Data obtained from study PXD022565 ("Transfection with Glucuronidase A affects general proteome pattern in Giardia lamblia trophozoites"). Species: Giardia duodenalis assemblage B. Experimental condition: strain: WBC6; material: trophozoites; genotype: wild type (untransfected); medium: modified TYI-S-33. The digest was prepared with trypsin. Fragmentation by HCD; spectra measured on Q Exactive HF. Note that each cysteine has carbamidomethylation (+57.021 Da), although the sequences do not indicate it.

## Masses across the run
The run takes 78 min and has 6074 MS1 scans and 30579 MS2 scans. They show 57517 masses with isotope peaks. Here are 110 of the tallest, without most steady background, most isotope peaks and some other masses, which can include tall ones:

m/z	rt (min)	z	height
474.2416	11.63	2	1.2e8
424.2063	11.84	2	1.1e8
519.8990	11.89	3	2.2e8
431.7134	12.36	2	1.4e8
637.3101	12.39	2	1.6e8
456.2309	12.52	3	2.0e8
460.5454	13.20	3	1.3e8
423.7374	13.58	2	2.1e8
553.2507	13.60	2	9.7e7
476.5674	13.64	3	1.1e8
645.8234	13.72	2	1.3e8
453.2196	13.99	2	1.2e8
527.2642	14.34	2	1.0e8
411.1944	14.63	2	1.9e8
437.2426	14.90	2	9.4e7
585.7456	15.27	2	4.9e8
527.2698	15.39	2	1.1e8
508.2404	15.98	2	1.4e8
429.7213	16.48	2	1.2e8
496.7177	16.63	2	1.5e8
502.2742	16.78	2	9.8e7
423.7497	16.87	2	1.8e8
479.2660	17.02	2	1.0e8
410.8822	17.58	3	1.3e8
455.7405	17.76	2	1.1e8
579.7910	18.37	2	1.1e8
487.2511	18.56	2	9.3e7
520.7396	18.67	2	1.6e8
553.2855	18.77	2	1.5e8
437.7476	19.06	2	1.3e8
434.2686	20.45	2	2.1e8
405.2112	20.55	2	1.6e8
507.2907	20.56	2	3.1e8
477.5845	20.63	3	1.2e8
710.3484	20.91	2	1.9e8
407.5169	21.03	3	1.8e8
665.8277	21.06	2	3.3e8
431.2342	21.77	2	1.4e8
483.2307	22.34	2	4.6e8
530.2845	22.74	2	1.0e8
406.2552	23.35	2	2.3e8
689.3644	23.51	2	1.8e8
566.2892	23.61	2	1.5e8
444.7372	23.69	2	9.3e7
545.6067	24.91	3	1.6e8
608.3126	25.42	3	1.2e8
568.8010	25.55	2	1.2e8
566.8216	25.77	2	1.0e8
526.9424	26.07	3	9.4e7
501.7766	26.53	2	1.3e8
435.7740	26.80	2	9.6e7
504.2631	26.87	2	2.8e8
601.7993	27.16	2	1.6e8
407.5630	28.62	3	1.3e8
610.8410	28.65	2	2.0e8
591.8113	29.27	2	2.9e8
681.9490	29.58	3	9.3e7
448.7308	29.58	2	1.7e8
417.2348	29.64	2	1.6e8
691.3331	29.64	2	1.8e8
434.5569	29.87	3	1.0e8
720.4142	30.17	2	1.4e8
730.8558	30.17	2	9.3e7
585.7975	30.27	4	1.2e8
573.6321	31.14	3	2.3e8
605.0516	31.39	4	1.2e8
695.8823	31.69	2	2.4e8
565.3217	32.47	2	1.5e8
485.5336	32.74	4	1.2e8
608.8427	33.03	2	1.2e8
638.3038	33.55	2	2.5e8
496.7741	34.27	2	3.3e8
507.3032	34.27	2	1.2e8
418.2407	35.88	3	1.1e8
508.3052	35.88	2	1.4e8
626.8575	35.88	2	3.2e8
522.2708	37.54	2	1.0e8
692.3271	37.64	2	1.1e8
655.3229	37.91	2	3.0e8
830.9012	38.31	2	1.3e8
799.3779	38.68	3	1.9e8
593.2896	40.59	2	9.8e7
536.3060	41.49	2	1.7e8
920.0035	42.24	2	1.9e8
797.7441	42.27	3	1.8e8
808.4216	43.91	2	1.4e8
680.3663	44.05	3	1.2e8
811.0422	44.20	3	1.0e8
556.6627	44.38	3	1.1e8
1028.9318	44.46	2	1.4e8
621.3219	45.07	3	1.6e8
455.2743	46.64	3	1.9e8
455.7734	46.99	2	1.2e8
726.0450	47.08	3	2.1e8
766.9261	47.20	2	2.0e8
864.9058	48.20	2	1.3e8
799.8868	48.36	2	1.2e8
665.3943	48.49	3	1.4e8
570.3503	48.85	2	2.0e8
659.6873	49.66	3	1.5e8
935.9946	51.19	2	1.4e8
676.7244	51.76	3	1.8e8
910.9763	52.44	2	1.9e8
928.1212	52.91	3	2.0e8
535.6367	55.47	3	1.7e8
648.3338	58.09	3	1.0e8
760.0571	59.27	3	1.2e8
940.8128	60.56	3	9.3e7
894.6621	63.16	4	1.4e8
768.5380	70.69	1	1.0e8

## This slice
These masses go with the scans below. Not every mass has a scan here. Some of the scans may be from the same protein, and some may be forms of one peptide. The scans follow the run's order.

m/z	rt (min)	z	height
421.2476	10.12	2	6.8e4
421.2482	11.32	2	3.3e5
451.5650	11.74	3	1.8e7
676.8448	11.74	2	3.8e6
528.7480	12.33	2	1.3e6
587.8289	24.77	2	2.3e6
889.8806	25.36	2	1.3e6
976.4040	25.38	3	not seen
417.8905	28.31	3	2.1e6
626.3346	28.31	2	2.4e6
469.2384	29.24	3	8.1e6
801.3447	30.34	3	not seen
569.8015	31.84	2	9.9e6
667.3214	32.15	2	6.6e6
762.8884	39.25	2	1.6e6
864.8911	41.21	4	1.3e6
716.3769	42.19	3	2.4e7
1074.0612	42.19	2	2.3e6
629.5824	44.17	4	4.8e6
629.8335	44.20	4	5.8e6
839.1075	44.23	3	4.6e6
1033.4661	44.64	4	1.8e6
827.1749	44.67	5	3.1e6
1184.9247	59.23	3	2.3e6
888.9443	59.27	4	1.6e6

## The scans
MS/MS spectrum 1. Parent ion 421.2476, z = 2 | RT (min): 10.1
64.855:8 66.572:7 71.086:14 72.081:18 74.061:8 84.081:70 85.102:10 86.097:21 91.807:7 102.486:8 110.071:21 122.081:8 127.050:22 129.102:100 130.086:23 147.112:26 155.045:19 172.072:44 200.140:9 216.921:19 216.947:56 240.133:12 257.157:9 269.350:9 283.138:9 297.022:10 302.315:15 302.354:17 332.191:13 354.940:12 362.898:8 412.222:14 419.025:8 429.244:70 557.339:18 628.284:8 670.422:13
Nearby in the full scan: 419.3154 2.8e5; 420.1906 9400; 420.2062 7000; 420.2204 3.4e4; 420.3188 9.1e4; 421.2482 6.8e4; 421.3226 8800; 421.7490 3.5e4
Best match: GNLKPGQK (0.99)
Fragment ions:
- Imm-K-NH3, 84.08
- Imm-L/I, 86.10
- y1-H2O, 129.10
- y1-NH3, 130.09
- y1, 147.11
- b2-NH3, 155.05
- b2, 172.07
- a3, 257.16
- int. PGQ, 283.14
- y3, 332.19
- y4-NH3, 412.22
- y4, 429.24
- y5, 557.34
- y6, 670.42

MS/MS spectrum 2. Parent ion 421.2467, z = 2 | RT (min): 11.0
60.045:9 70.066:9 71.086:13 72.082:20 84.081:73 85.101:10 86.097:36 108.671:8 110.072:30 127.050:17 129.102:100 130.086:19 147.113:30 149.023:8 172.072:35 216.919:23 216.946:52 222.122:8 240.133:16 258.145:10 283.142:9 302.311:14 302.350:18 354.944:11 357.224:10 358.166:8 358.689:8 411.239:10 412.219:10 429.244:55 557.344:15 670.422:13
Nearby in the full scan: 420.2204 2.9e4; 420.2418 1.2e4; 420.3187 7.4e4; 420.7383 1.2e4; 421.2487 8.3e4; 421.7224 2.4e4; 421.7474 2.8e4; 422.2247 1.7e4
Same precursor as scan 1. The peaks in common include that scan's b2, y1, y4, y5 and y6.
Best match: GNLKPGQK (0.99)
Fragment ions:
- Imm-P, 70.07
- Imm-K-NH3, 84.08
- Imm-L/I, 86.10
- y1-H2O, 129.10
- y1-NH3, 130.09
- y1, 147.11
- b2, 172.07
- y2-NH3, 258.15
- int. PGQ, 283.14
- y4-NH3, 412.22
- y4, 429.24
- y5, 557.34
- y6, 670.42

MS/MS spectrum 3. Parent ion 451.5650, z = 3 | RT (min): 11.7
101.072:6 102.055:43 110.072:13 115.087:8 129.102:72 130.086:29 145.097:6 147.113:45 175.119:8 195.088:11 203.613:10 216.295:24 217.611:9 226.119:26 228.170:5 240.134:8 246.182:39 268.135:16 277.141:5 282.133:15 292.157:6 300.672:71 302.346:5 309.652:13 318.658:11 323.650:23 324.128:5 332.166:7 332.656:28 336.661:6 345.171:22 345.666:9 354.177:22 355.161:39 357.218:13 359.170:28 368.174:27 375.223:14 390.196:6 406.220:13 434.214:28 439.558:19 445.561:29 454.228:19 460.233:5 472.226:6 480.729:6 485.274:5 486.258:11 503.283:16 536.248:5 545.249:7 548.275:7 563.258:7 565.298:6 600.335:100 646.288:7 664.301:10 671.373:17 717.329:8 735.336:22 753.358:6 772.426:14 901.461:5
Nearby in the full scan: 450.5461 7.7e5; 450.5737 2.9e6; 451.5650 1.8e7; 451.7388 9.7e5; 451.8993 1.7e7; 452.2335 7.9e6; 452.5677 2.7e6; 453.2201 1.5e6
Best match: EKGHETAPQEVK (0.99)
Fragment ions:
- Imm-Q, 101.07
- a1, 102.06
- Imm-H, 110.07
- y1-H2O, 129.10
- y1-NH3, 130.09
- y1, 147.11
- int. GH, 195.09
- b4-H2O++, 217.61
- int. PQ, 226.12
- y2-H2O, 228.17
- b2-H2O, 240.13
- y2, 246.18
- b5-H2O++, 282.13
- y5-NH3++, 292.16
- y5++, 300.67
- int. GHE, 324.13
- b6-H2O++, 332.66
- int. PQE, 355.16
- y3-H2O, 357.22
- b7-H2O++, 368.17
- y3, 375.22
- b4-H2O, 434.21
- p-H2O+++, 445.56
- int. PQEV, 454.23
- b9-H2O++, 480.73
- y4-H2O, 485.27
- y4-NH3, 486.26
- y4, 503.28
- b10-H2O++, 545.25
- y10++, 548.28
- b5-H2O, 563.26
- y5, 600.34
- b6-H2O, 664.30
- y6, 671.37
- b7-H2O, 735.34
- b7, 753.36
- y7, 772.43
- y8, 901.46

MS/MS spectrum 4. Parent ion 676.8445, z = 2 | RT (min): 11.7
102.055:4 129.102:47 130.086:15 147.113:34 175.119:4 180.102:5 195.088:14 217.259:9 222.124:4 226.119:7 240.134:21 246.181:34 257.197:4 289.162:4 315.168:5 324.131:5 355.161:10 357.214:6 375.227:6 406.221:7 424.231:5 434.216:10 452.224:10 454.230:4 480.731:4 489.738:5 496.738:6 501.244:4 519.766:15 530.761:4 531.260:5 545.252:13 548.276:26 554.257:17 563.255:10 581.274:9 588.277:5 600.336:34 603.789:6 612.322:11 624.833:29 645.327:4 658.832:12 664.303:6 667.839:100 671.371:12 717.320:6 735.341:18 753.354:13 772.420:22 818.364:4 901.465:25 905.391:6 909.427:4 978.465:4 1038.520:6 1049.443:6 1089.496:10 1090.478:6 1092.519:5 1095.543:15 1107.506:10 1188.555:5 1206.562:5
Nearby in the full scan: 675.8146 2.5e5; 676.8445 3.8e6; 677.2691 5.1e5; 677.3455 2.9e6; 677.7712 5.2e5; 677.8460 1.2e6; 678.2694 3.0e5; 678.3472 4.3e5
Same neutral mass as scan 3, in a different charge state and at about the same time. Recurring here: that scan's y1, y2, y3, y5, y6, y7, y8 and y10++.
Best match: EKGHETAPQEVK (0.99)
Fragment ions:
- a1, 102.06
- y1-H2O, 129.10
- y1-NH3, 130.09
- y1, 147.11
- int. GH, 195.09
- int. PQ, 226.12
- b2-H2O, 240.13
- y2, 246.18
- b3, 315.17
- int. GHE, 324.13
- int. PQE, 355.16
- y3-H2O, 357.21
- y3, 375.23
- a4, 424.23
- b4-H2O, 434.22
- b4, 452.22
- int. PQEV, 454.23
- b9-H2O++, 480.73
- b9++, 489.74
- y9++, 519.77
- b10-H2O++, 545.25
- y10++, 548.28
- b10++, 554.26
- b5-H2O, 563.26
- b5, 581.27
- y5, 600.34
- b11++, 603.79
- y11++, 612.32
- b6-H2O, 664.30
- p-H2O++, 667.84
- y6, 671.37
- b7-H2O, 735.34
- b7, 753.35
- y7, 772.42
- y8, 901.47
- b9, 978.47
- y9, 1038.52
- b10-H2O, 1089.50
- b10-NH3, 1090.48
- y10, 1095.54
- b10, 1107.51
- b11-H2O, 1188.56
- b11, 1206.56
Apparently also in the isolation window: GSCGSSTESPDNR (2+, m/z 677.27): y1 175.12, y2 289.16, y4 501.24, y5 588.28, y6 717.32, y7 818.36, y8 905.39, y10 1049.44

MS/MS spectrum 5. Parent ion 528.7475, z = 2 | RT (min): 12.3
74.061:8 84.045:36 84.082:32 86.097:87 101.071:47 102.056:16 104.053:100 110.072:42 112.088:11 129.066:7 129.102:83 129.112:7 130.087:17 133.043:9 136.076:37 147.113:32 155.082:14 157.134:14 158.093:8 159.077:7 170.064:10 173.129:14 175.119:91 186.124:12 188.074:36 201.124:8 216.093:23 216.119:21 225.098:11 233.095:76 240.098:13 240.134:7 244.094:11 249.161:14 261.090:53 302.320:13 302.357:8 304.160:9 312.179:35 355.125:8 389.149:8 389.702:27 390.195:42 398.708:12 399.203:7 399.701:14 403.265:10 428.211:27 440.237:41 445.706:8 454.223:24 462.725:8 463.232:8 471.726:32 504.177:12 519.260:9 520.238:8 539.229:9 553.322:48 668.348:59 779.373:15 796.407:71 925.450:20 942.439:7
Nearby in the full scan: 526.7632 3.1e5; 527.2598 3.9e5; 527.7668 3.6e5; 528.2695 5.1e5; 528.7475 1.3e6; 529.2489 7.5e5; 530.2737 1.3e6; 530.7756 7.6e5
Best match: MEQDIQHR (0.99)
Fragment ions:
- Imm-E-H2O, 84.05
- Imm-L/I, 86.10
- Imm-Q, 101.07
- Imm-E, 102.06
- Imm-M, 104.05
- Imm-H, 110.07
- Imm-R-NH3, 112.09
- Imm-R, 129.11
- y1-NH3, 158.09
- y1, 175.12
- a2, 233.10
- int. QD, 244.09
- b2, 261.09
- y2, 312.18
- b3, 389.15
- y6-H2O++, 389.70
- y6-NH3++, 390.20
- y6++, 398.71
- y3, 440.24
- y7-H2O++, 454.22
- y7++, 463.23
- b4, 504.18
- p-NH3++, 520.24
- y4, 553.32
- y5, 668.35
- y6-NH3, 779.37
- y6, 796.41
- y7, 925.45

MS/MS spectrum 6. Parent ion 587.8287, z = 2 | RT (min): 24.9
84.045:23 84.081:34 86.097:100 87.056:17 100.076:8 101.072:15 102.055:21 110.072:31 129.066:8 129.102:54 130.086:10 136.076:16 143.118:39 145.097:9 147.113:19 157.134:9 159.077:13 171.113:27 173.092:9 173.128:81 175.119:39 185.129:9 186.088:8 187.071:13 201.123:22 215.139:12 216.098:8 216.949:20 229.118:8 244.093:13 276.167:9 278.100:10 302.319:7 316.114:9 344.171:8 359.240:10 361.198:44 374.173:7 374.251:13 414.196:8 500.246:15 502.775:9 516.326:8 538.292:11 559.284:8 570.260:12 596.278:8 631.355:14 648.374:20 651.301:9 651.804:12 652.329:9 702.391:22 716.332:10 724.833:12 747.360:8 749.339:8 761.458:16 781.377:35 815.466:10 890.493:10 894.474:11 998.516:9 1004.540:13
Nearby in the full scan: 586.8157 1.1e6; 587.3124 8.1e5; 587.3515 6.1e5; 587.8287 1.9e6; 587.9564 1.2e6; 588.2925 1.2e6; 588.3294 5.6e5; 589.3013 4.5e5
Best match: VANEIMELKK (0.99)
Fragment ions:
- Imm-E-H2O, 84.05
- Imm-K-NH3, 84.08
- Imm-L/I, 86.10
- Imm-N, 87.06
- Imm-E, 102.06
- y1-H2O, 129.10
- y1-NH3, 130.09
- a2, 143.12
- y1, 147.11
- b2, 171.11
- int. EIM, 374.17
- b4, 414.20
- y8++, 502.78
- y9++, 538.29
- y5, 648.37
- y6, 761.46
- y7, 890.49
- y8, 1004.54
Apparently also in the isolation window: KSEEITEQLADVNKR (3+, m/z 587.31): y1 175.12, y4 516.33, y5 631.36, y6 702.39, y7 815.47

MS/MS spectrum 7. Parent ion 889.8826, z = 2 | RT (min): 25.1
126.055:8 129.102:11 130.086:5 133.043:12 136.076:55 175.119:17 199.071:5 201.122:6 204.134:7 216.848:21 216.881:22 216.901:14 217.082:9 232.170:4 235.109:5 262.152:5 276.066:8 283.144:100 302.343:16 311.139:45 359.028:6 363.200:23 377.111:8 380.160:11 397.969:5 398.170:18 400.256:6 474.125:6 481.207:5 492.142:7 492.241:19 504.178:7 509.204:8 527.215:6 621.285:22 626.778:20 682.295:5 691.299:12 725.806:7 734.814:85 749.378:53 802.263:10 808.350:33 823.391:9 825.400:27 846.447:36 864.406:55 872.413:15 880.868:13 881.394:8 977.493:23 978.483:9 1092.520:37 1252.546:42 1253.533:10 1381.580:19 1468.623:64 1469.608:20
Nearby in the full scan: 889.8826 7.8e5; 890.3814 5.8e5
Best match: YFSECDIDKEETSR (0.99)
Fragment ions:
- Imm-C(cam), 133.04
- Imm-Y, 136.08
- y1, 175.12
- int. SE-H2O, 199.07
- int. SE, 217.08
- int. FS, 235.11
- y2, 262.15
- int. CD, 276.07
- a2, 283.14
- b2, 311.14
- y3, 363.20
- int. SEC, 377.11
- b3-H2O, 380.16
- b3, 398.17
- int. SECD, 492.14
- y4, 492.24
- int. CDID, 504.18
- b4-H2O, 509.20
- b4, 527.22
- y5, 621.29
- y10++, 626.78
- y11-H2O++, 682.30
- y11++, 691.30
- y12-H2O++, 725.81
- y12++, 734.81
- y6, 749.38
- y13++, 808.35
- y7, 864.41
- p-H2O++, 880.87
- y8, 977.49
- y9, 1092.52
- y10, 1252.55
- y11, 1381.58
- y12, 1468.62

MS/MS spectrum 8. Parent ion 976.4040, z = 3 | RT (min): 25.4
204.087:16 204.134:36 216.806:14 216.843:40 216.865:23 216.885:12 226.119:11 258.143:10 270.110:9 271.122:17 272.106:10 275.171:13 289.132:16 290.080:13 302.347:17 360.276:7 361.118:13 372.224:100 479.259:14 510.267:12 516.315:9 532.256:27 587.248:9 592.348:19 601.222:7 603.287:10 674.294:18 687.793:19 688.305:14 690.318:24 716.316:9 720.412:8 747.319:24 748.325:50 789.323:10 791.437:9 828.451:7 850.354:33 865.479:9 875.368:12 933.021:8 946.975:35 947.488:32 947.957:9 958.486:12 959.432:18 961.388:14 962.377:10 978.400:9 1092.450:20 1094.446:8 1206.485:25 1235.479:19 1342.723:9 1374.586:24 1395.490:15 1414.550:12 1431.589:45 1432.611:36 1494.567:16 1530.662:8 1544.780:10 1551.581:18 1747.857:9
Best match: CKKCNDACAECVGPANNQCSACPAGK (0.90)
Fragment ions:
- y2, 204.13
- int. GPA, 226.12
- y3-NH3, 258.14
- b2-H2O, 271.12
- b2-NH3, 272.11
- y3, 275.17
- b2, 289.13
- int. EC, 290.08
- int. CAE, 361.12
- y4, 372.22
- y5, 532.26
- y6, 603.29
- y13++, 687.79
- y7, 690.32
- y14++, 716.32
- y8, 850.35
- y9-NH3, 961.39
- y9, 978.40
- y10, 1092.45
- y11, 1206.49
- y13, 1374.59
- y14, 1431.59
- y15, 1530.66

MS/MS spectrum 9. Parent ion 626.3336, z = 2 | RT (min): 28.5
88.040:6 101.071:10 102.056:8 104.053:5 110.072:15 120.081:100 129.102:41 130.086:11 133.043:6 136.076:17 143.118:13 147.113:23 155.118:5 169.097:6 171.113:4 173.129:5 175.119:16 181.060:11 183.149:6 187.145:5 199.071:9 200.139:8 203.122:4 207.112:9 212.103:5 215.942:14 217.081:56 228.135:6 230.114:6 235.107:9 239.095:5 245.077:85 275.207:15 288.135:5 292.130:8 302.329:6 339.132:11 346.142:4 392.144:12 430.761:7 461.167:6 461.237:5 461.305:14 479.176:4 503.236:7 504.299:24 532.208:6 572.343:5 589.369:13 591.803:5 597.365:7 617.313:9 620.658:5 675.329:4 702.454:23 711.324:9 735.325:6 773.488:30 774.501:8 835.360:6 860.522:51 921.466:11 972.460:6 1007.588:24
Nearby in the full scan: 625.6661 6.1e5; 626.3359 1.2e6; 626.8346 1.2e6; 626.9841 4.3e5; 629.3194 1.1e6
Best match: DEFSALQSVKK (0.99)
Fragment ions:
- a1, 88.04
- Imm-Q, 101.07
- Imm-E, 102.06
- Imm-F, 120.08
- y1-H2O, 129.10
- y1-NH3, 130.09
- y1, 147.11
- int. FS-CO, 207.11
- a2, 217.08
- int. FS, 235.11
- b2, 245.08
- y2, 275.21
- b3, 392.14
- y8++, 430.76
- b4-H2O, 461.17
- y4, 461.31
- b4, 479.18
- y9++, 504.30
- b5-H2O, 532.21
- y5-NH3, 572.34
- y5, 589.37
- y6, 702.45
- y7, 773.49
- y8, 860.52
- y9, 1007.59

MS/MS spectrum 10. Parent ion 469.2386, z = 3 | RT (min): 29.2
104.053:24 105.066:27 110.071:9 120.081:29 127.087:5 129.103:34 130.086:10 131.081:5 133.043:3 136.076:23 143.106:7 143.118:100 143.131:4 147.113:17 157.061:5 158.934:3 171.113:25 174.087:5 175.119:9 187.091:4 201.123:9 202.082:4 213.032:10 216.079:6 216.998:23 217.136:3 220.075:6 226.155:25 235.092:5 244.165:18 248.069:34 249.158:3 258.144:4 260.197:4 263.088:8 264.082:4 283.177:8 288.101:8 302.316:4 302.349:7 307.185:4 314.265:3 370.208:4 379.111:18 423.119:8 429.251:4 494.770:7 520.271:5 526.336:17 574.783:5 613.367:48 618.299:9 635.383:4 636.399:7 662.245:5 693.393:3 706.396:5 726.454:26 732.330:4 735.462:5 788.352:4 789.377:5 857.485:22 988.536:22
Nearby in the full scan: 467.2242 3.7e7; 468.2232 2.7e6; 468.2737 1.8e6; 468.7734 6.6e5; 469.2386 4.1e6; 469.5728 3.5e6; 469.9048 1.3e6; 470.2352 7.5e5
Best match: GLSCMMISGPKPK (0.99)
Fragment ions:
- Imm-M, 104.05
- y1-H2O, 129.10
- y1-NH3, 130.09
- Imm-C(cam), 133.04
- a2, 143.12
- y1, 147.11
- b2, 171.11
- int. LS, 201.12
- int. SC-CO, 220.08
- y2-H2O, 226.16
- int. MM-CO, 235.09
- y2, 244.17
- int. SC, 248.07
- b3, 258.14
- int. MM, 263.09
- int. GPK, 283.18
- y6++, 307.19
- int. SGPK, 370.21
- int. SCM, 379.11
- int. CMM, 423.12
- y8++, 429.25
- y9++, 494.77
- y5, 526.34
- y10++, 574.78
- y6, 613.37
- y11++, 618.30
- b6-H2O, 662.25
- y7, 726.45
- y8, 857.49
- y9, 988.54

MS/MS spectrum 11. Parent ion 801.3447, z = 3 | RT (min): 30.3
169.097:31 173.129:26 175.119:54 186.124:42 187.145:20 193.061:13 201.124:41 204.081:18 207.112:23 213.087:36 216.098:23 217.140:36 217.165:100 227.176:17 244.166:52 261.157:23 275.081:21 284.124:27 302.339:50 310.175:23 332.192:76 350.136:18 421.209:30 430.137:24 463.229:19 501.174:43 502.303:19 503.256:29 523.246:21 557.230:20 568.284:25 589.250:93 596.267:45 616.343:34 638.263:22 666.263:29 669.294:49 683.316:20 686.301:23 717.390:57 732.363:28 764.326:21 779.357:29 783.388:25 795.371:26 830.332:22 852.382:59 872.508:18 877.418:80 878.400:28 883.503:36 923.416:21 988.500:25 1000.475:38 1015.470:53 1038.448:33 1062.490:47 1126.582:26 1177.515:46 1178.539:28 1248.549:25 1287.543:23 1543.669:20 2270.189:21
Best match: ECTGAFITNCADGQCTANVGGAK (0.90)
Fragment ions:
- y2-NH3, 201.12
- y4, 332.19
- b4-H2O, 430.14
- b5-H2O, 501.17
- y11-NH3++, 523.25
- y7, 616.34
- a6, 638.26
- b6, 666.26
- y8, 717.39
- y9, 877.42
- y11, 1062.49
- y12, 1177.52
- y13, 1248.55

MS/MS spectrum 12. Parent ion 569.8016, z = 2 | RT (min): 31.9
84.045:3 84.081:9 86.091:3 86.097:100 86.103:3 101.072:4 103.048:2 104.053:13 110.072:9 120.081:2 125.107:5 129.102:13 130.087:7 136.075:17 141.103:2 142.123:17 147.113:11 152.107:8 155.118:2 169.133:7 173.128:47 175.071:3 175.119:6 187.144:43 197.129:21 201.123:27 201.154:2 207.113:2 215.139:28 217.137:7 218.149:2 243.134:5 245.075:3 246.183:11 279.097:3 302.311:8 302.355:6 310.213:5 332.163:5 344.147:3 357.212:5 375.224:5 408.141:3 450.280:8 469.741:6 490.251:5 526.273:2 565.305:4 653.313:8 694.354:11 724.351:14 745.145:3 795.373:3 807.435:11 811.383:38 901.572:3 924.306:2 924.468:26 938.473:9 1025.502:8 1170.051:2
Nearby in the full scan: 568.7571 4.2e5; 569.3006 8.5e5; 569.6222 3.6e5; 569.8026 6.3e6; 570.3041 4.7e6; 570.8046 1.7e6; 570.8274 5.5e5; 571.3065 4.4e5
Best match: LTLSAYDEVK (0.99)
Fragment ions:
- Imm-E-H2O, 84.05
- Imm-K-NH3, 84.08
- Imm-L/I, 86.10
- y1-H2O, 129.10
- y1-NH3, 130.09
- Imm-Y, 136.08
- y1, 147.11
- a2, 187.14
- b2-H2O, 197.13
- b2, 215.14
- int. DE, 245.08
- y2, 246.18
- int. YD, 279.10
- b3-H2O, 310.21
- int. DEV, 344.15
- y3-H2O, 357.21
- y3, 375.22
- int. YDE, 408.14
- y4, 490.25
- y5, 653.31
- y6, 724.35
- y7, 811.38
- y8, 924.47
Apparently also in the isolation window: SLMIEDFRK (2+, m/z 569.80): b2 201.12, b3 332.16, y3 450.28, y5 694.35, y6 807.44, y7 938.47

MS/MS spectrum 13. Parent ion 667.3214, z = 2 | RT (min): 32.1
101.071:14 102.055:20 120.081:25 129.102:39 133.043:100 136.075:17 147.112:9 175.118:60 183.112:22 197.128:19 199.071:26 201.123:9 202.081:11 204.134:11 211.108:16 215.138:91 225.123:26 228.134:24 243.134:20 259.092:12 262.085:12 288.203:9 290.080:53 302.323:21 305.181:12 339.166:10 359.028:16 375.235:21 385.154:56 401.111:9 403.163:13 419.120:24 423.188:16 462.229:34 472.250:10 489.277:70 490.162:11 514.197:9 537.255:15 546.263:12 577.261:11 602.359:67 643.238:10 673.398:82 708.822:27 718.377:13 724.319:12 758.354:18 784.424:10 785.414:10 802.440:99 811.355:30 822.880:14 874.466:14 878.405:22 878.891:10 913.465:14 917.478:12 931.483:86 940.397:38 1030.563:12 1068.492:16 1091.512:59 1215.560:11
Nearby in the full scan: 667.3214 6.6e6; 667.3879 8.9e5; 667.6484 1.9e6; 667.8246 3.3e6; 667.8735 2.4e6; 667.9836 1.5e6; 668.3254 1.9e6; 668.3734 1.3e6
Best match: ELCEEAINSIR (0.99)
Fragment ions:
- a1, 102.06
- Imm-C(cam), 133.04
- y1, 175.12
- int. SI-H2O, 183.11
- int. SI, 201.12
- int. NS, 202.08
- a2, 215.14
- b2-H2O, 225.12
- b2, 243.13
- int. EE, 259.09
- int. CE-CO, 262.09
- y2, 288.20
- int. CE, 290.08
- y3, 375.24
- b3-H2O, 385.15
- int. CEE-H2O, 401.11
- b3, 403.16
- int. CEE, 419.12
- y4-NH3, 472.25
- y4, 489.28
- int. CEEA, 490.16
- b4-H2O, 514.20
- y9-H2O++, 537.26
- y9++, 546.26
- y5, 602.36
- b5-H2O, 643.24
- y6, 673.40
- y7-H2O, 784.42
- y7-NH3, 785.41
- y7, 802.44
- y8-H2O, 913.47
- y8, 931.48
- y9, 1091.51
Apparently also in the isolation window: LNQEVSNFKESFDASER (3+, m/z 667.32): b2 228.13, y4 462.23, y5 577.26, y7 811.36, y8 940.40, y9 1068.49, y10 1215.56

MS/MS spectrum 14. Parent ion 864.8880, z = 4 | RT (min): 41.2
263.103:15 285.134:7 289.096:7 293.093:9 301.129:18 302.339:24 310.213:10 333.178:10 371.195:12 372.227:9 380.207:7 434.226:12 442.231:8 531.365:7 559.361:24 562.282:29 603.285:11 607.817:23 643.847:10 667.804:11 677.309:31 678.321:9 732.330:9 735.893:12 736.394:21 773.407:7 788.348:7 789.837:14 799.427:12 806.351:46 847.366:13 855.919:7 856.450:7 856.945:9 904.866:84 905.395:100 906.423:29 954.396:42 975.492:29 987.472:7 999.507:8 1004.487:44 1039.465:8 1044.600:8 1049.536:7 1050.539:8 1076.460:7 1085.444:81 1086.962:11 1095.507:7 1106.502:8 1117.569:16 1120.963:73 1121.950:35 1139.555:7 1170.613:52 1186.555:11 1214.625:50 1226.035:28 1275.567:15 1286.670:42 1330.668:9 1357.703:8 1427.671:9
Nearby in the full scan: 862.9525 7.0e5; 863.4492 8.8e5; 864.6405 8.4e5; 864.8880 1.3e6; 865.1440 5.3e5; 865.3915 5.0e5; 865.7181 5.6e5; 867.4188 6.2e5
Best match: RREEYTPSADEEDDDVFDAPLVVEDGATGEK at M+2 (0.99)
Fragment ions:
- int. FD, 263.10
- int. PLV, 310.21
- y3, 333.18
- y4, 434.23
- y6, 562.28
- b10++, 603.29
- y12++, 607.82
- b11++, 667.80
- y7, 677.31
- b12++, 732.33
- y8-H2O, 788.35
- b13++, 789.84
- y8, 806.35
- b15++, 904.87
- b16++, 954.40
- y10-NH3, 987.47
- y10, 1004.49
- b18++, 1085.44
- y11, 1117.57
- b19++, 1120.96
- y12, 1214.63
- b21++, 1226.04
- b22++, 1275.57

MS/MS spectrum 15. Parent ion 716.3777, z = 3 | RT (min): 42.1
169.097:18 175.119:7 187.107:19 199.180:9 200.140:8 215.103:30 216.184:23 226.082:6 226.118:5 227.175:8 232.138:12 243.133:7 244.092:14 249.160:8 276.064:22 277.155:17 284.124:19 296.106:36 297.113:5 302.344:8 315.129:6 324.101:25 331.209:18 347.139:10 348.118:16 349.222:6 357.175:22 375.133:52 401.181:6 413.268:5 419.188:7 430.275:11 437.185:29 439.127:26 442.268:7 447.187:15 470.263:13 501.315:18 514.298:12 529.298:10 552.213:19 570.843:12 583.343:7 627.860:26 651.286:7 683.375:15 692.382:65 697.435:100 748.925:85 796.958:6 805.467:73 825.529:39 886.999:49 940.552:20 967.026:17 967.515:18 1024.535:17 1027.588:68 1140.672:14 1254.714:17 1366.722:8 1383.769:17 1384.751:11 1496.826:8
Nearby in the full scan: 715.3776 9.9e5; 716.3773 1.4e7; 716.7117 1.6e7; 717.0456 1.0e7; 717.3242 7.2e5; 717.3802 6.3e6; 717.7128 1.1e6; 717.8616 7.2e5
Best match: VDCYLIENISDKPVAVVGR (0.99)
Fragment ions:
- y1, 175.12
- a2, 187.11
- int. LI-CO, 199.18
- b2, 215.10
- int. EN-H2O, 226.08
- int. LI, 227.18
- y2, 232.14
- int. IE, 243.13
- int. EN, 244.09
- int. YL-CO, 249.16
- int. DC, 276.06
- int. YL, 277.16
- int. CY-CO, 296.11
- int. CY, 324.10
- y3, 331.21
- a3, 347.14
- y7++, 349.22
- int. IEN, 357.18
- b3, 375.13
- y8++, 413.27
- y4, 430.28
- int. CYL, 437.19
- int. DCY, 439.13
- int. LIEN, 470.26
- y5, 501.32
- y10++, 514.30
- int. DCYL, 552.21
- y11++, 570.84
- y12++, 627.86
- b5, 651.29
- y13-H2O++, 683.38
- y13++, 692.38
- y7, 697.44
- y14++, 748.93
- y15-NH3++, 796.96
- y15++, 805.47
- y8, 825.53
- y16++, 887.00
- y9, 940.55
- y18++, 1024.54
- y10, 1027.59
- y11, 1140.67
- y12, 1254.71
- y13-NH3, 1366.72
- y13, 1383.77

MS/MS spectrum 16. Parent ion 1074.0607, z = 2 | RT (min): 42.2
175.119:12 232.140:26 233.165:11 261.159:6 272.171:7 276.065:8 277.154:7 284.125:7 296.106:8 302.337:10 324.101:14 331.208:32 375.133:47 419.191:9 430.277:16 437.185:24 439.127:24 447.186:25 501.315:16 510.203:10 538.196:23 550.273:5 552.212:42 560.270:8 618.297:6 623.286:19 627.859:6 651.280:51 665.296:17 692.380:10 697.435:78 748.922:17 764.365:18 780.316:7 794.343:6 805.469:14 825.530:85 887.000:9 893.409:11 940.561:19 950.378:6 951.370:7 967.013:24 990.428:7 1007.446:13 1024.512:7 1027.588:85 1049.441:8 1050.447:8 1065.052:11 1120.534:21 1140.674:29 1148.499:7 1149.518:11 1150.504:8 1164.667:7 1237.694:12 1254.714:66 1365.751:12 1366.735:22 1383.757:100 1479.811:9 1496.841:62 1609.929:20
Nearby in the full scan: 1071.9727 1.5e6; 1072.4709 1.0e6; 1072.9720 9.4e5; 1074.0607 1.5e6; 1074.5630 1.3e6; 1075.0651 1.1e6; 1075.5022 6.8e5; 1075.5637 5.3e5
Same neutral mass as scan 15, at another charge and at about the same time. The peaks in common include scan 15's y11, y12, y12++, y13, y13++, y14++, y15++ and y16++.
Best match: VDCYLIENISDKPVAVVGR (0.99)
Fragment ions:
- y1, 175.12
- y2, 232.14
- int. DC, 276.07
- int. YL, 277.15
- int. CY-CO, 296.11
- int. CY, 324.10
- y3, 331.21
- b3, 375.13
- y4, 430.28
- int. CYL, 437.19
- int. DCY, 439.13
- y5, 501.32
- a4, 510.20
- b4, 538.20
- int. CYLI, 550.27
- int. DCYL, 552.21
- a5, 623.29
- y12++, 627.86
- b5, 651.28
- y13++, 692.38
- y7, 697.44
- y14++, 748.92
- b6, 764.37
- y15++, 805.47
- y8, 825.53
- y16++, 887.00
- b7, 893.41
- y9, 940.56
- y17++, 967.01
- b8-NH3, 990.43
- b8, 1007.45
- y10, 1027.59
- p-H2O++, 1065.05
- b9, 1120.53
- y11, 1140.67
- y12-NH3, 1237.69
- y12, 1254.71
- y13-H2O, 1365.75
- y13-NH3, 1366.74
- y13, 1383.76
- y14-NH3, 1479.81
- y14, 1496.84
- y15, 1609.93

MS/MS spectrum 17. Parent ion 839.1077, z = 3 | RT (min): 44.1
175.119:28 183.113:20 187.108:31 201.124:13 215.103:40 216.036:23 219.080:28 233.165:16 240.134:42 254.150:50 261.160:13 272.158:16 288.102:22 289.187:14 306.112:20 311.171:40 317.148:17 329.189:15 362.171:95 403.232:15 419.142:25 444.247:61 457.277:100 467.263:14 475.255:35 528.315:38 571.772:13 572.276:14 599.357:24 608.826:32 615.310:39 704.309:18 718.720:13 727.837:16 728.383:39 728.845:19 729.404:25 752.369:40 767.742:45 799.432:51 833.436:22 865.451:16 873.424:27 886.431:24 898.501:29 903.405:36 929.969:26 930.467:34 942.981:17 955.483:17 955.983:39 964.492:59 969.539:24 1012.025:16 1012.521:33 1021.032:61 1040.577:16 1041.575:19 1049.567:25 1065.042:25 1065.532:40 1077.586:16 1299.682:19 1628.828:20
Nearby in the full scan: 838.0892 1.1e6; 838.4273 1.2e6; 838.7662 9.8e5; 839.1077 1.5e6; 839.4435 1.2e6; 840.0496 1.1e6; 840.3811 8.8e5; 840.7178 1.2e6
Best match: DVFIIGATNRPDTIDSALMRPGR (0.90)
Fragment ions:
- y1, 175.12
- a2, 187.11
- b2, 215.10
- int. SAL-H2O, 254.15
- int. SAL, 272.16
- y3, 329.19
- b3, 362.17
- y8++, 444.25
- b4, 475.26
- y11++, 608.83
- y20+++, 718.72
- y21+++, 767.74
- b8-H2O, 799.43
- p-NH3+++, 833.44
- y18-H2O++, 955.48
- y18-NH3++, 955.98
- y18++, 964.49
- y19-H2O++, 1012.03
- y19-NH3++, 1012.52
- y19++, 1021.03
- b15, 1628.83

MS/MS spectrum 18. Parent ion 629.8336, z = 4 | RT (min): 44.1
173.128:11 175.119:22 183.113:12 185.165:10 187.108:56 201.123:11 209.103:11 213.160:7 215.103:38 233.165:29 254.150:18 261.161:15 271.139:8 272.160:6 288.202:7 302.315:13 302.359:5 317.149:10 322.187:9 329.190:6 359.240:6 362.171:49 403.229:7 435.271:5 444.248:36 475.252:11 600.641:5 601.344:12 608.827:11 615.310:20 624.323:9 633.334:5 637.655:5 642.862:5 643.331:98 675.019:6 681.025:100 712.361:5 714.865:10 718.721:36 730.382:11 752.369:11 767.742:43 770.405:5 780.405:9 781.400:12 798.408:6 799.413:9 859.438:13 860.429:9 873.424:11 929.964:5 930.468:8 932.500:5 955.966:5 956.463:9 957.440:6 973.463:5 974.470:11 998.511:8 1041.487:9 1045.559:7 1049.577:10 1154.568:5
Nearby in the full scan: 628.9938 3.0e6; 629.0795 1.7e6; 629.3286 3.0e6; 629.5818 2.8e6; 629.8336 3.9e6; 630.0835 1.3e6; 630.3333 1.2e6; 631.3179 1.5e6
Best match: DVFIIGATNRPDTIDSALMRPGR at M+1 (0.98)
Fragment ions:
- y1, 175.12
- a2, 187.11
- b2, 215.10
- int. FI-CO, 233.17
- int. SAL-H2O, 254.15
- int. FI, 261.16
- int. SAL, 272.16
- y3, 329.19
- b3, 362.17
- y8++, 444.25
- b4, 475.25
- y16+++, 600.64
- y11++, 608.83
- y17+++, 624.32
- y18+++, 643.33
- y19+++, 681.03
- y13++, 714.87
- y20+++, 718.72
- y21+++, 767.74

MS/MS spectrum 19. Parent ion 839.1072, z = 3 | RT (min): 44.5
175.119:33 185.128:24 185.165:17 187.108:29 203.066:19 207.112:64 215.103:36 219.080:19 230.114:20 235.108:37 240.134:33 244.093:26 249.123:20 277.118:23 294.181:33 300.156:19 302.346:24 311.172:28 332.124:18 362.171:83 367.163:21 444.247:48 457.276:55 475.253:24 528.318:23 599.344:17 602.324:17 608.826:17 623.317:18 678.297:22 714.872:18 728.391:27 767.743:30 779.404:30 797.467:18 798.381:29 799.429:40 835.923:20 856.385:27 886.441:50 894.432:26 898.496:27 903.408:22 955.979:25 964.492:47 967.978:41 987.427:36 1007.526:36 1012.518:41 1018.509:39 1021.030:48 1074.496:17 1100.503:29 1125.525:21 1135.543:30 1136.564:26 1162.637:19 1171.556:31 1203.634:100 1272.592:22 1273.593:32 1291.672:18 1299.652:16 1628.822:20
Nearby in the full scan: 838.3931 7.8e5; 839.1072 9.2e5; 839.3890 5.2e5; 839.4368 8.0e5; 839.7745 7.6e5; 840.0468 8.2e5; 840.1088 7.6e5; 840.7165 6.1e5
Same precursor as scan 17 and at about the same time. The peaks in common include that scan's b4, b15, y1, y8++, y11++, y18++, y19++ and y21+++.
Best match: DVFIIGATNRPDTIDSALMRPGR (0.90)
Fragment ions:
- y1, 175.12
- a2, 187.11
- b2, 215.10
- int. GAT, 230.11
- y5-NH3++, 300.16
- b3, 362.17
- y8++, 444.25
- b4, 475.25
- y11++, 608.83
- y13++, 714.87
- y21+++, 767.74
- b8-H2O, 799.43
- y18-NH3++, 955.98
- y18++, 964.49
- y19-NH3++, 1012.52
- y19++, 1021.03
- b12, 1299.65
- b15, 1628.82

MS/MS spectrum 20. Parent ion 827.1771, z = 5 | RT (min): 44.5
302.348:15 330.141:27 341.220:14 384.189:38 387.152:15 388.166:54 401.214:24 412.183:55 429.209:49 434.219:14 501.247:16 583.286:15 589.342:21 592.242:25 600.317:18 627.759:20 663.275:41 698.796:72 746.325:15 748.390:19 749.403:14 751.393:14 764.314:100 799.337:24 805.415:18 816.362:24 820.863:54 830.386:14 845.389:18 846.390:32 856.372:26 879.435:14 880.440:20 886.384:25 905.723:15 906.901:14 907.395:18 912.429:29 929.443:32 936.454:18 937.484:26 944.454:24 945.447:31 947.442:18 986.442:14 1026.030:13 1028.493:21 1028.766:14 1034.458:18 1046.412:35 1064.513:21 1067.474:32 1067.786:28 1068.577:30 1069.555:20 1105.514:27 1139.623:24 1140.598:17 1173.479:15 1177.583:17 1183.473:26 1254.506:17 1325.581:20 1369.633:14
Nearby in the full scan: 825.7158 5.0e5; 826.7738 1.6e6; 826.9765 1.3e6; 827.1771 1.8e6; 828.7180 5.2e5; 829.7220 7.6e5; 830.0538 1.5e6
Best match: GSANVCNLLVQEEAGLKDNSGCTALMAAAHCGHEEVCR at M+3 (0.90)
Fragment ions:
- b4, 330.14
- int. NLL, 341.22
- int. QEE, 387.15
- int. CNL, 388.17
- a5, 401.21
- b5-NH3, 412.18
- b5, 429.21
- y3, 434.22
- int. CNLL, 501.25
- y9++, 592.24
- y10++, 627.76
- y11++, 663.28
- y12++, 698.80
- y13++, 764.31
- b8-NH3, 799.34
- b8, 816.36
- y14++, 820.86
- y15++, 856.37
- y7, 886.38
- y25+++, 905.72
- y16++, 906.90
- y16++ M+1, 907.40
- b9-NH3, 912.43
- b9, 929.44
- b30+++, 1028.49
- y28+++, 1034.46
- y8, 1046.41
- y29+++, 1067.47
- y21++, 1173.48
- y9, 1183.47
- y10, 1254.51

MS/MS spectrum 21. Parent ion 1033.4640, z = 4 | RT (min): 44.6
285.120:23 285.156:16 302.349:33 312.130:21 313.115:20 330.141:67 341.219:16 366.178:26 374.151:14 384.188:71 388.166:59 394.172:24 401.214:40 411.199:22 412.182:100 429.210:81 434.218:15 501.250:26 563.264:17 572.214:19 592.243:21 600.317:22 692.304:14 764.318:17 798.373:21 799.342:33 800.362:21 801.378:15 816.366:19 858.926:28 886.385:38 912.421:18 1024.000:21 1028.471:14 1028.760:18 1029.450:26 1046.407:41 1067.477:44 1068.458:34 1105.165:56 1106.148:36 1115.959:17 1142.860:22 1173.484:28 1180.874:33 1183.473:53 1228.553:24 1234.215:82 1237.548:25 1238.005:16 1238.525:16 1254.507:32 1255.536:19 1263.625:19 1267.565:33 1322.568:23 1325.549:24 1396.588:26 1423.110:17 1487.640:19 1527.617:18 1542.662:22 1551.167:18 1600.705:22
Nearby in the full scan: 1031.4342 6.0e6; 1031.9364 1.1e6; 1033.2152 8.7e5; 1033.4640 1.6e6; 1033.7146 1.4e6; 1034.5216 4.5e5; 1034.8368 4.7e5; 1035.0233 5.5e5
Best match: GSANVCNLLVQEEAGLKDNSGCTALMAAAHCGHEEVCR at M+2 (0.90)
Fragment ions:
- int. ANV, 285.16
- b4-H2O, 312.13
- b4-NH3, 313.12
- b4, 330.14
- int. NLL, 341.22
- int. NVC, 374.15
- int. CNL, 388.17
- a5, 401.21
- b5-H2O, 411.20
- b5-NH3, 412.18
- b5, 429.21
- y3, 434.22
- int. CNLL, 501.25
- y4, 563.26
- b6-NH3, 572.21
- y9++, 592.24
- y5, 692.30
- y13++, 764.32
- b8-NH3, 799.34
- b8, 816.37
- y7, 886.39
- b9-NH3, 912.42
- b30+++, 1028.47
- y8, 1046.41
- y29+++, 1067.48
- y30+++, 1105.17
- y20++, 1115.96
- y31+++, 1142.86
- y21++, 1173.48
- y32+++, 1180.87
- y9, 1183.47
- y33+++, 1234.22
- y10, 1254.51
- y24++, 1322.57
- y11, 1325.55
- y12, 1396.59
- y13, 1527.62
- y28-NH3++, 1542.66
- y28++, 1551.17
- y29++, 1600.71

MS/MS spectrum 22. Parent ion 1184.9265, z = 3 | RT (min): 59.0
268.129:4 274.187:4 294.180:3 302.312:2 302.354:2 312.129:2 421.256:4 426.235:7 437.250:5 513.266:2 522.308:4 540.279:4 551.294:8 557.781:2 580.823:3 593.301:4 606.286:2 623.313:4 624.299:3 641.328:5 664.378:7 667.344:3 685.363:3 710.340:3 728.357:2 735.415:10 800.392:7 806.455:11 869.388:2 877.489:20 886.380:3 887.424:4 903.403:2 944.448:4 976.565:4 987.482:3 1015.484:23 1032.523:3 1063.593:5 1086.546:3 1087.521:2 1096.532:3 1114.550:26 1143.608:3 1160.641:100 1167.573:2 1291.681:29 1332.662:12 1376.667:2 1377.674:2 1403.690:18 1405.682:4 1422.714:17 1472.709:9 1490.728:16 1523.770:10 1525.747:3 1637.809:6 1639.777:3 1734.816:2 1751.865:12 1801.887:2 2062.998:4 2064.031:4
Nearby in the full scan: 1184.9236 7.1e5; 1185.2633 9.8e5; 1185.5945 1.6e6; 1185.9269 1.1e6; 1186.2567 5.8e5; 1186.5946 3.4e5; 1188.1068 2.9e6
Best match: VALHTYDSGAVAFASPTLNNTMMPSVAAALNYVR (0.99)
Fragment ions:
- y2, 274.19
- b4, 421.26
- int. PTLN, 426.24
- y3, 437.25
- b5, 522.31
- int. PTLNN, 540.28
- y4, 551.29
- b11++, 557.78
- y11++, 580.82
- b12++, 593.30
- int. PTLNNT, 641.33
- y5, 664.38
- b6, 685.36
- y6, 735.42
- b7, 800.39
- y7, 806.46
- y8, 877.49
- b8, 887.42
- b9, 944.45
- y9, 976.57
- b10, 1015.48
- y10, 1063.59
- b11-H2O, 1096.53
- b11, 1114.55
- y11-NH3, 1143.61
- y11, 1160.64
- b12-H2O, 1167.57
- y12, 1291.68
- b13, 1332.66
- b14, 1403.69
- y13-NH3, 1405.68
- y13, 1422.71
- b15-H2O, 1472.71
- b15, 1490.73
- y14, 1523.77
- y15, 1637.81
- y16-NH3, 1734.82
- y16, 1751.87
- b18, 1801.89

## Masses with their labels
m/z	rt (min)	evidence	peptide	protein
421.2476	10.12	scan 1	GNLKPGQK	Uncharacterized protein (A0A132NUB7)
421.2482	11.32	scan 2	GNLKPGQK	Uncharacterized protein (A0A132NUB7)
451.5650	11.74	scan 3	EKGHETAPQEVK	Uncharacterized protein (A0A132NUB7)
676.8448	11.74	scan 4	EKGHETAPQEVK	Uncharacterized protein (A0A132NUB7)
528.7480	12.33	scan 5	MEQDIQHR	-
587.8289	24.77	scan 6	VANEIMELKK	-
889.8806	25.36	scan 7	YFSECDIDKEETSR	Uncharacterized protein (A0A132NUB7)
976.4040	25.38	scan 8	CKKCNDACAECVGPANNQCSACPAGK	-
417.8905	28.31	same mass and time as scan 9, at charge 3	DEFSALQSVKK	-
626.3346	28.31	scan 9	DEFSALQSVKK	-
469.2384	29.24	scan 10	GLSCMMISGPKPK	Uncharacterized protein (A0A132NUB7)
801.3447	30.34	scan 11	ECTGAFITNCADGQCTANVGGAK	-
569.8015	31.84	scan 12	LTLSAYDEVK	Uncharacterized protein (A0A132NUB7)
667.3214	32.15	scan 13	ELCEEAINSIR	Uncharacterized protein (A0A132NUB7)
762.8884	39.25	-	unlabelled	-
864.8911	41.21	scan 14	RREEYTPSADEEDDDVFDAPLVVEDGATGEK at M+2	-
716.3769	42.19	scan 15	VDCYLIENISDKPVAVVGR	Uncharacterized protein (A0A132NUB7)
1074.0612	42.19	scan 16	VDCYLIENISDKPVAVVGR	Uncharacterized protein (A0A132NUB7)
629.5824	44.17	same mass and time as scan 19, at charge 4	DVFIIGATNRPDTIDSALMRPGR	-
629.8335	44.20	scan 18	DVFIIGATNRPDTIDSALMRPGR at M+1	-
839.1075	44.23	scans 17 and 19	DVFIIGATNRPDTIDSALMRPGR	-
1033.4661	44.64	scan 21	GSANVCNLLVQEEAGLKDNSGCTALMAAAHCGHEEVCR at M+2	-
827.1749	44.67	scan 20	GSANVCNLLVQEEAGLKDNSGCTALMAAAHCGHEEVCR at M+3	-
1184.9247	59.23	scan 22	VALHTYDSGAVAFASPTLNNTMMPSVAAALNYVR	-
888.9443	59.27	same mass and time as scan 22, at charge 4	VALHTYDSGAVAFASPTLNNTMMPSVAAALNYVR	-

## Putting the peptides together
- Scans 1, 2, 3, 4, 7, 10, 12, 13, 15 and 16: 7 peptides of Uncharacterized protein (QR46_2370, A0A132NUB7). These scans cover residues 44-66, 145-157, 180-193, 234-252, 294-301 and 311-320 of its 328 residues.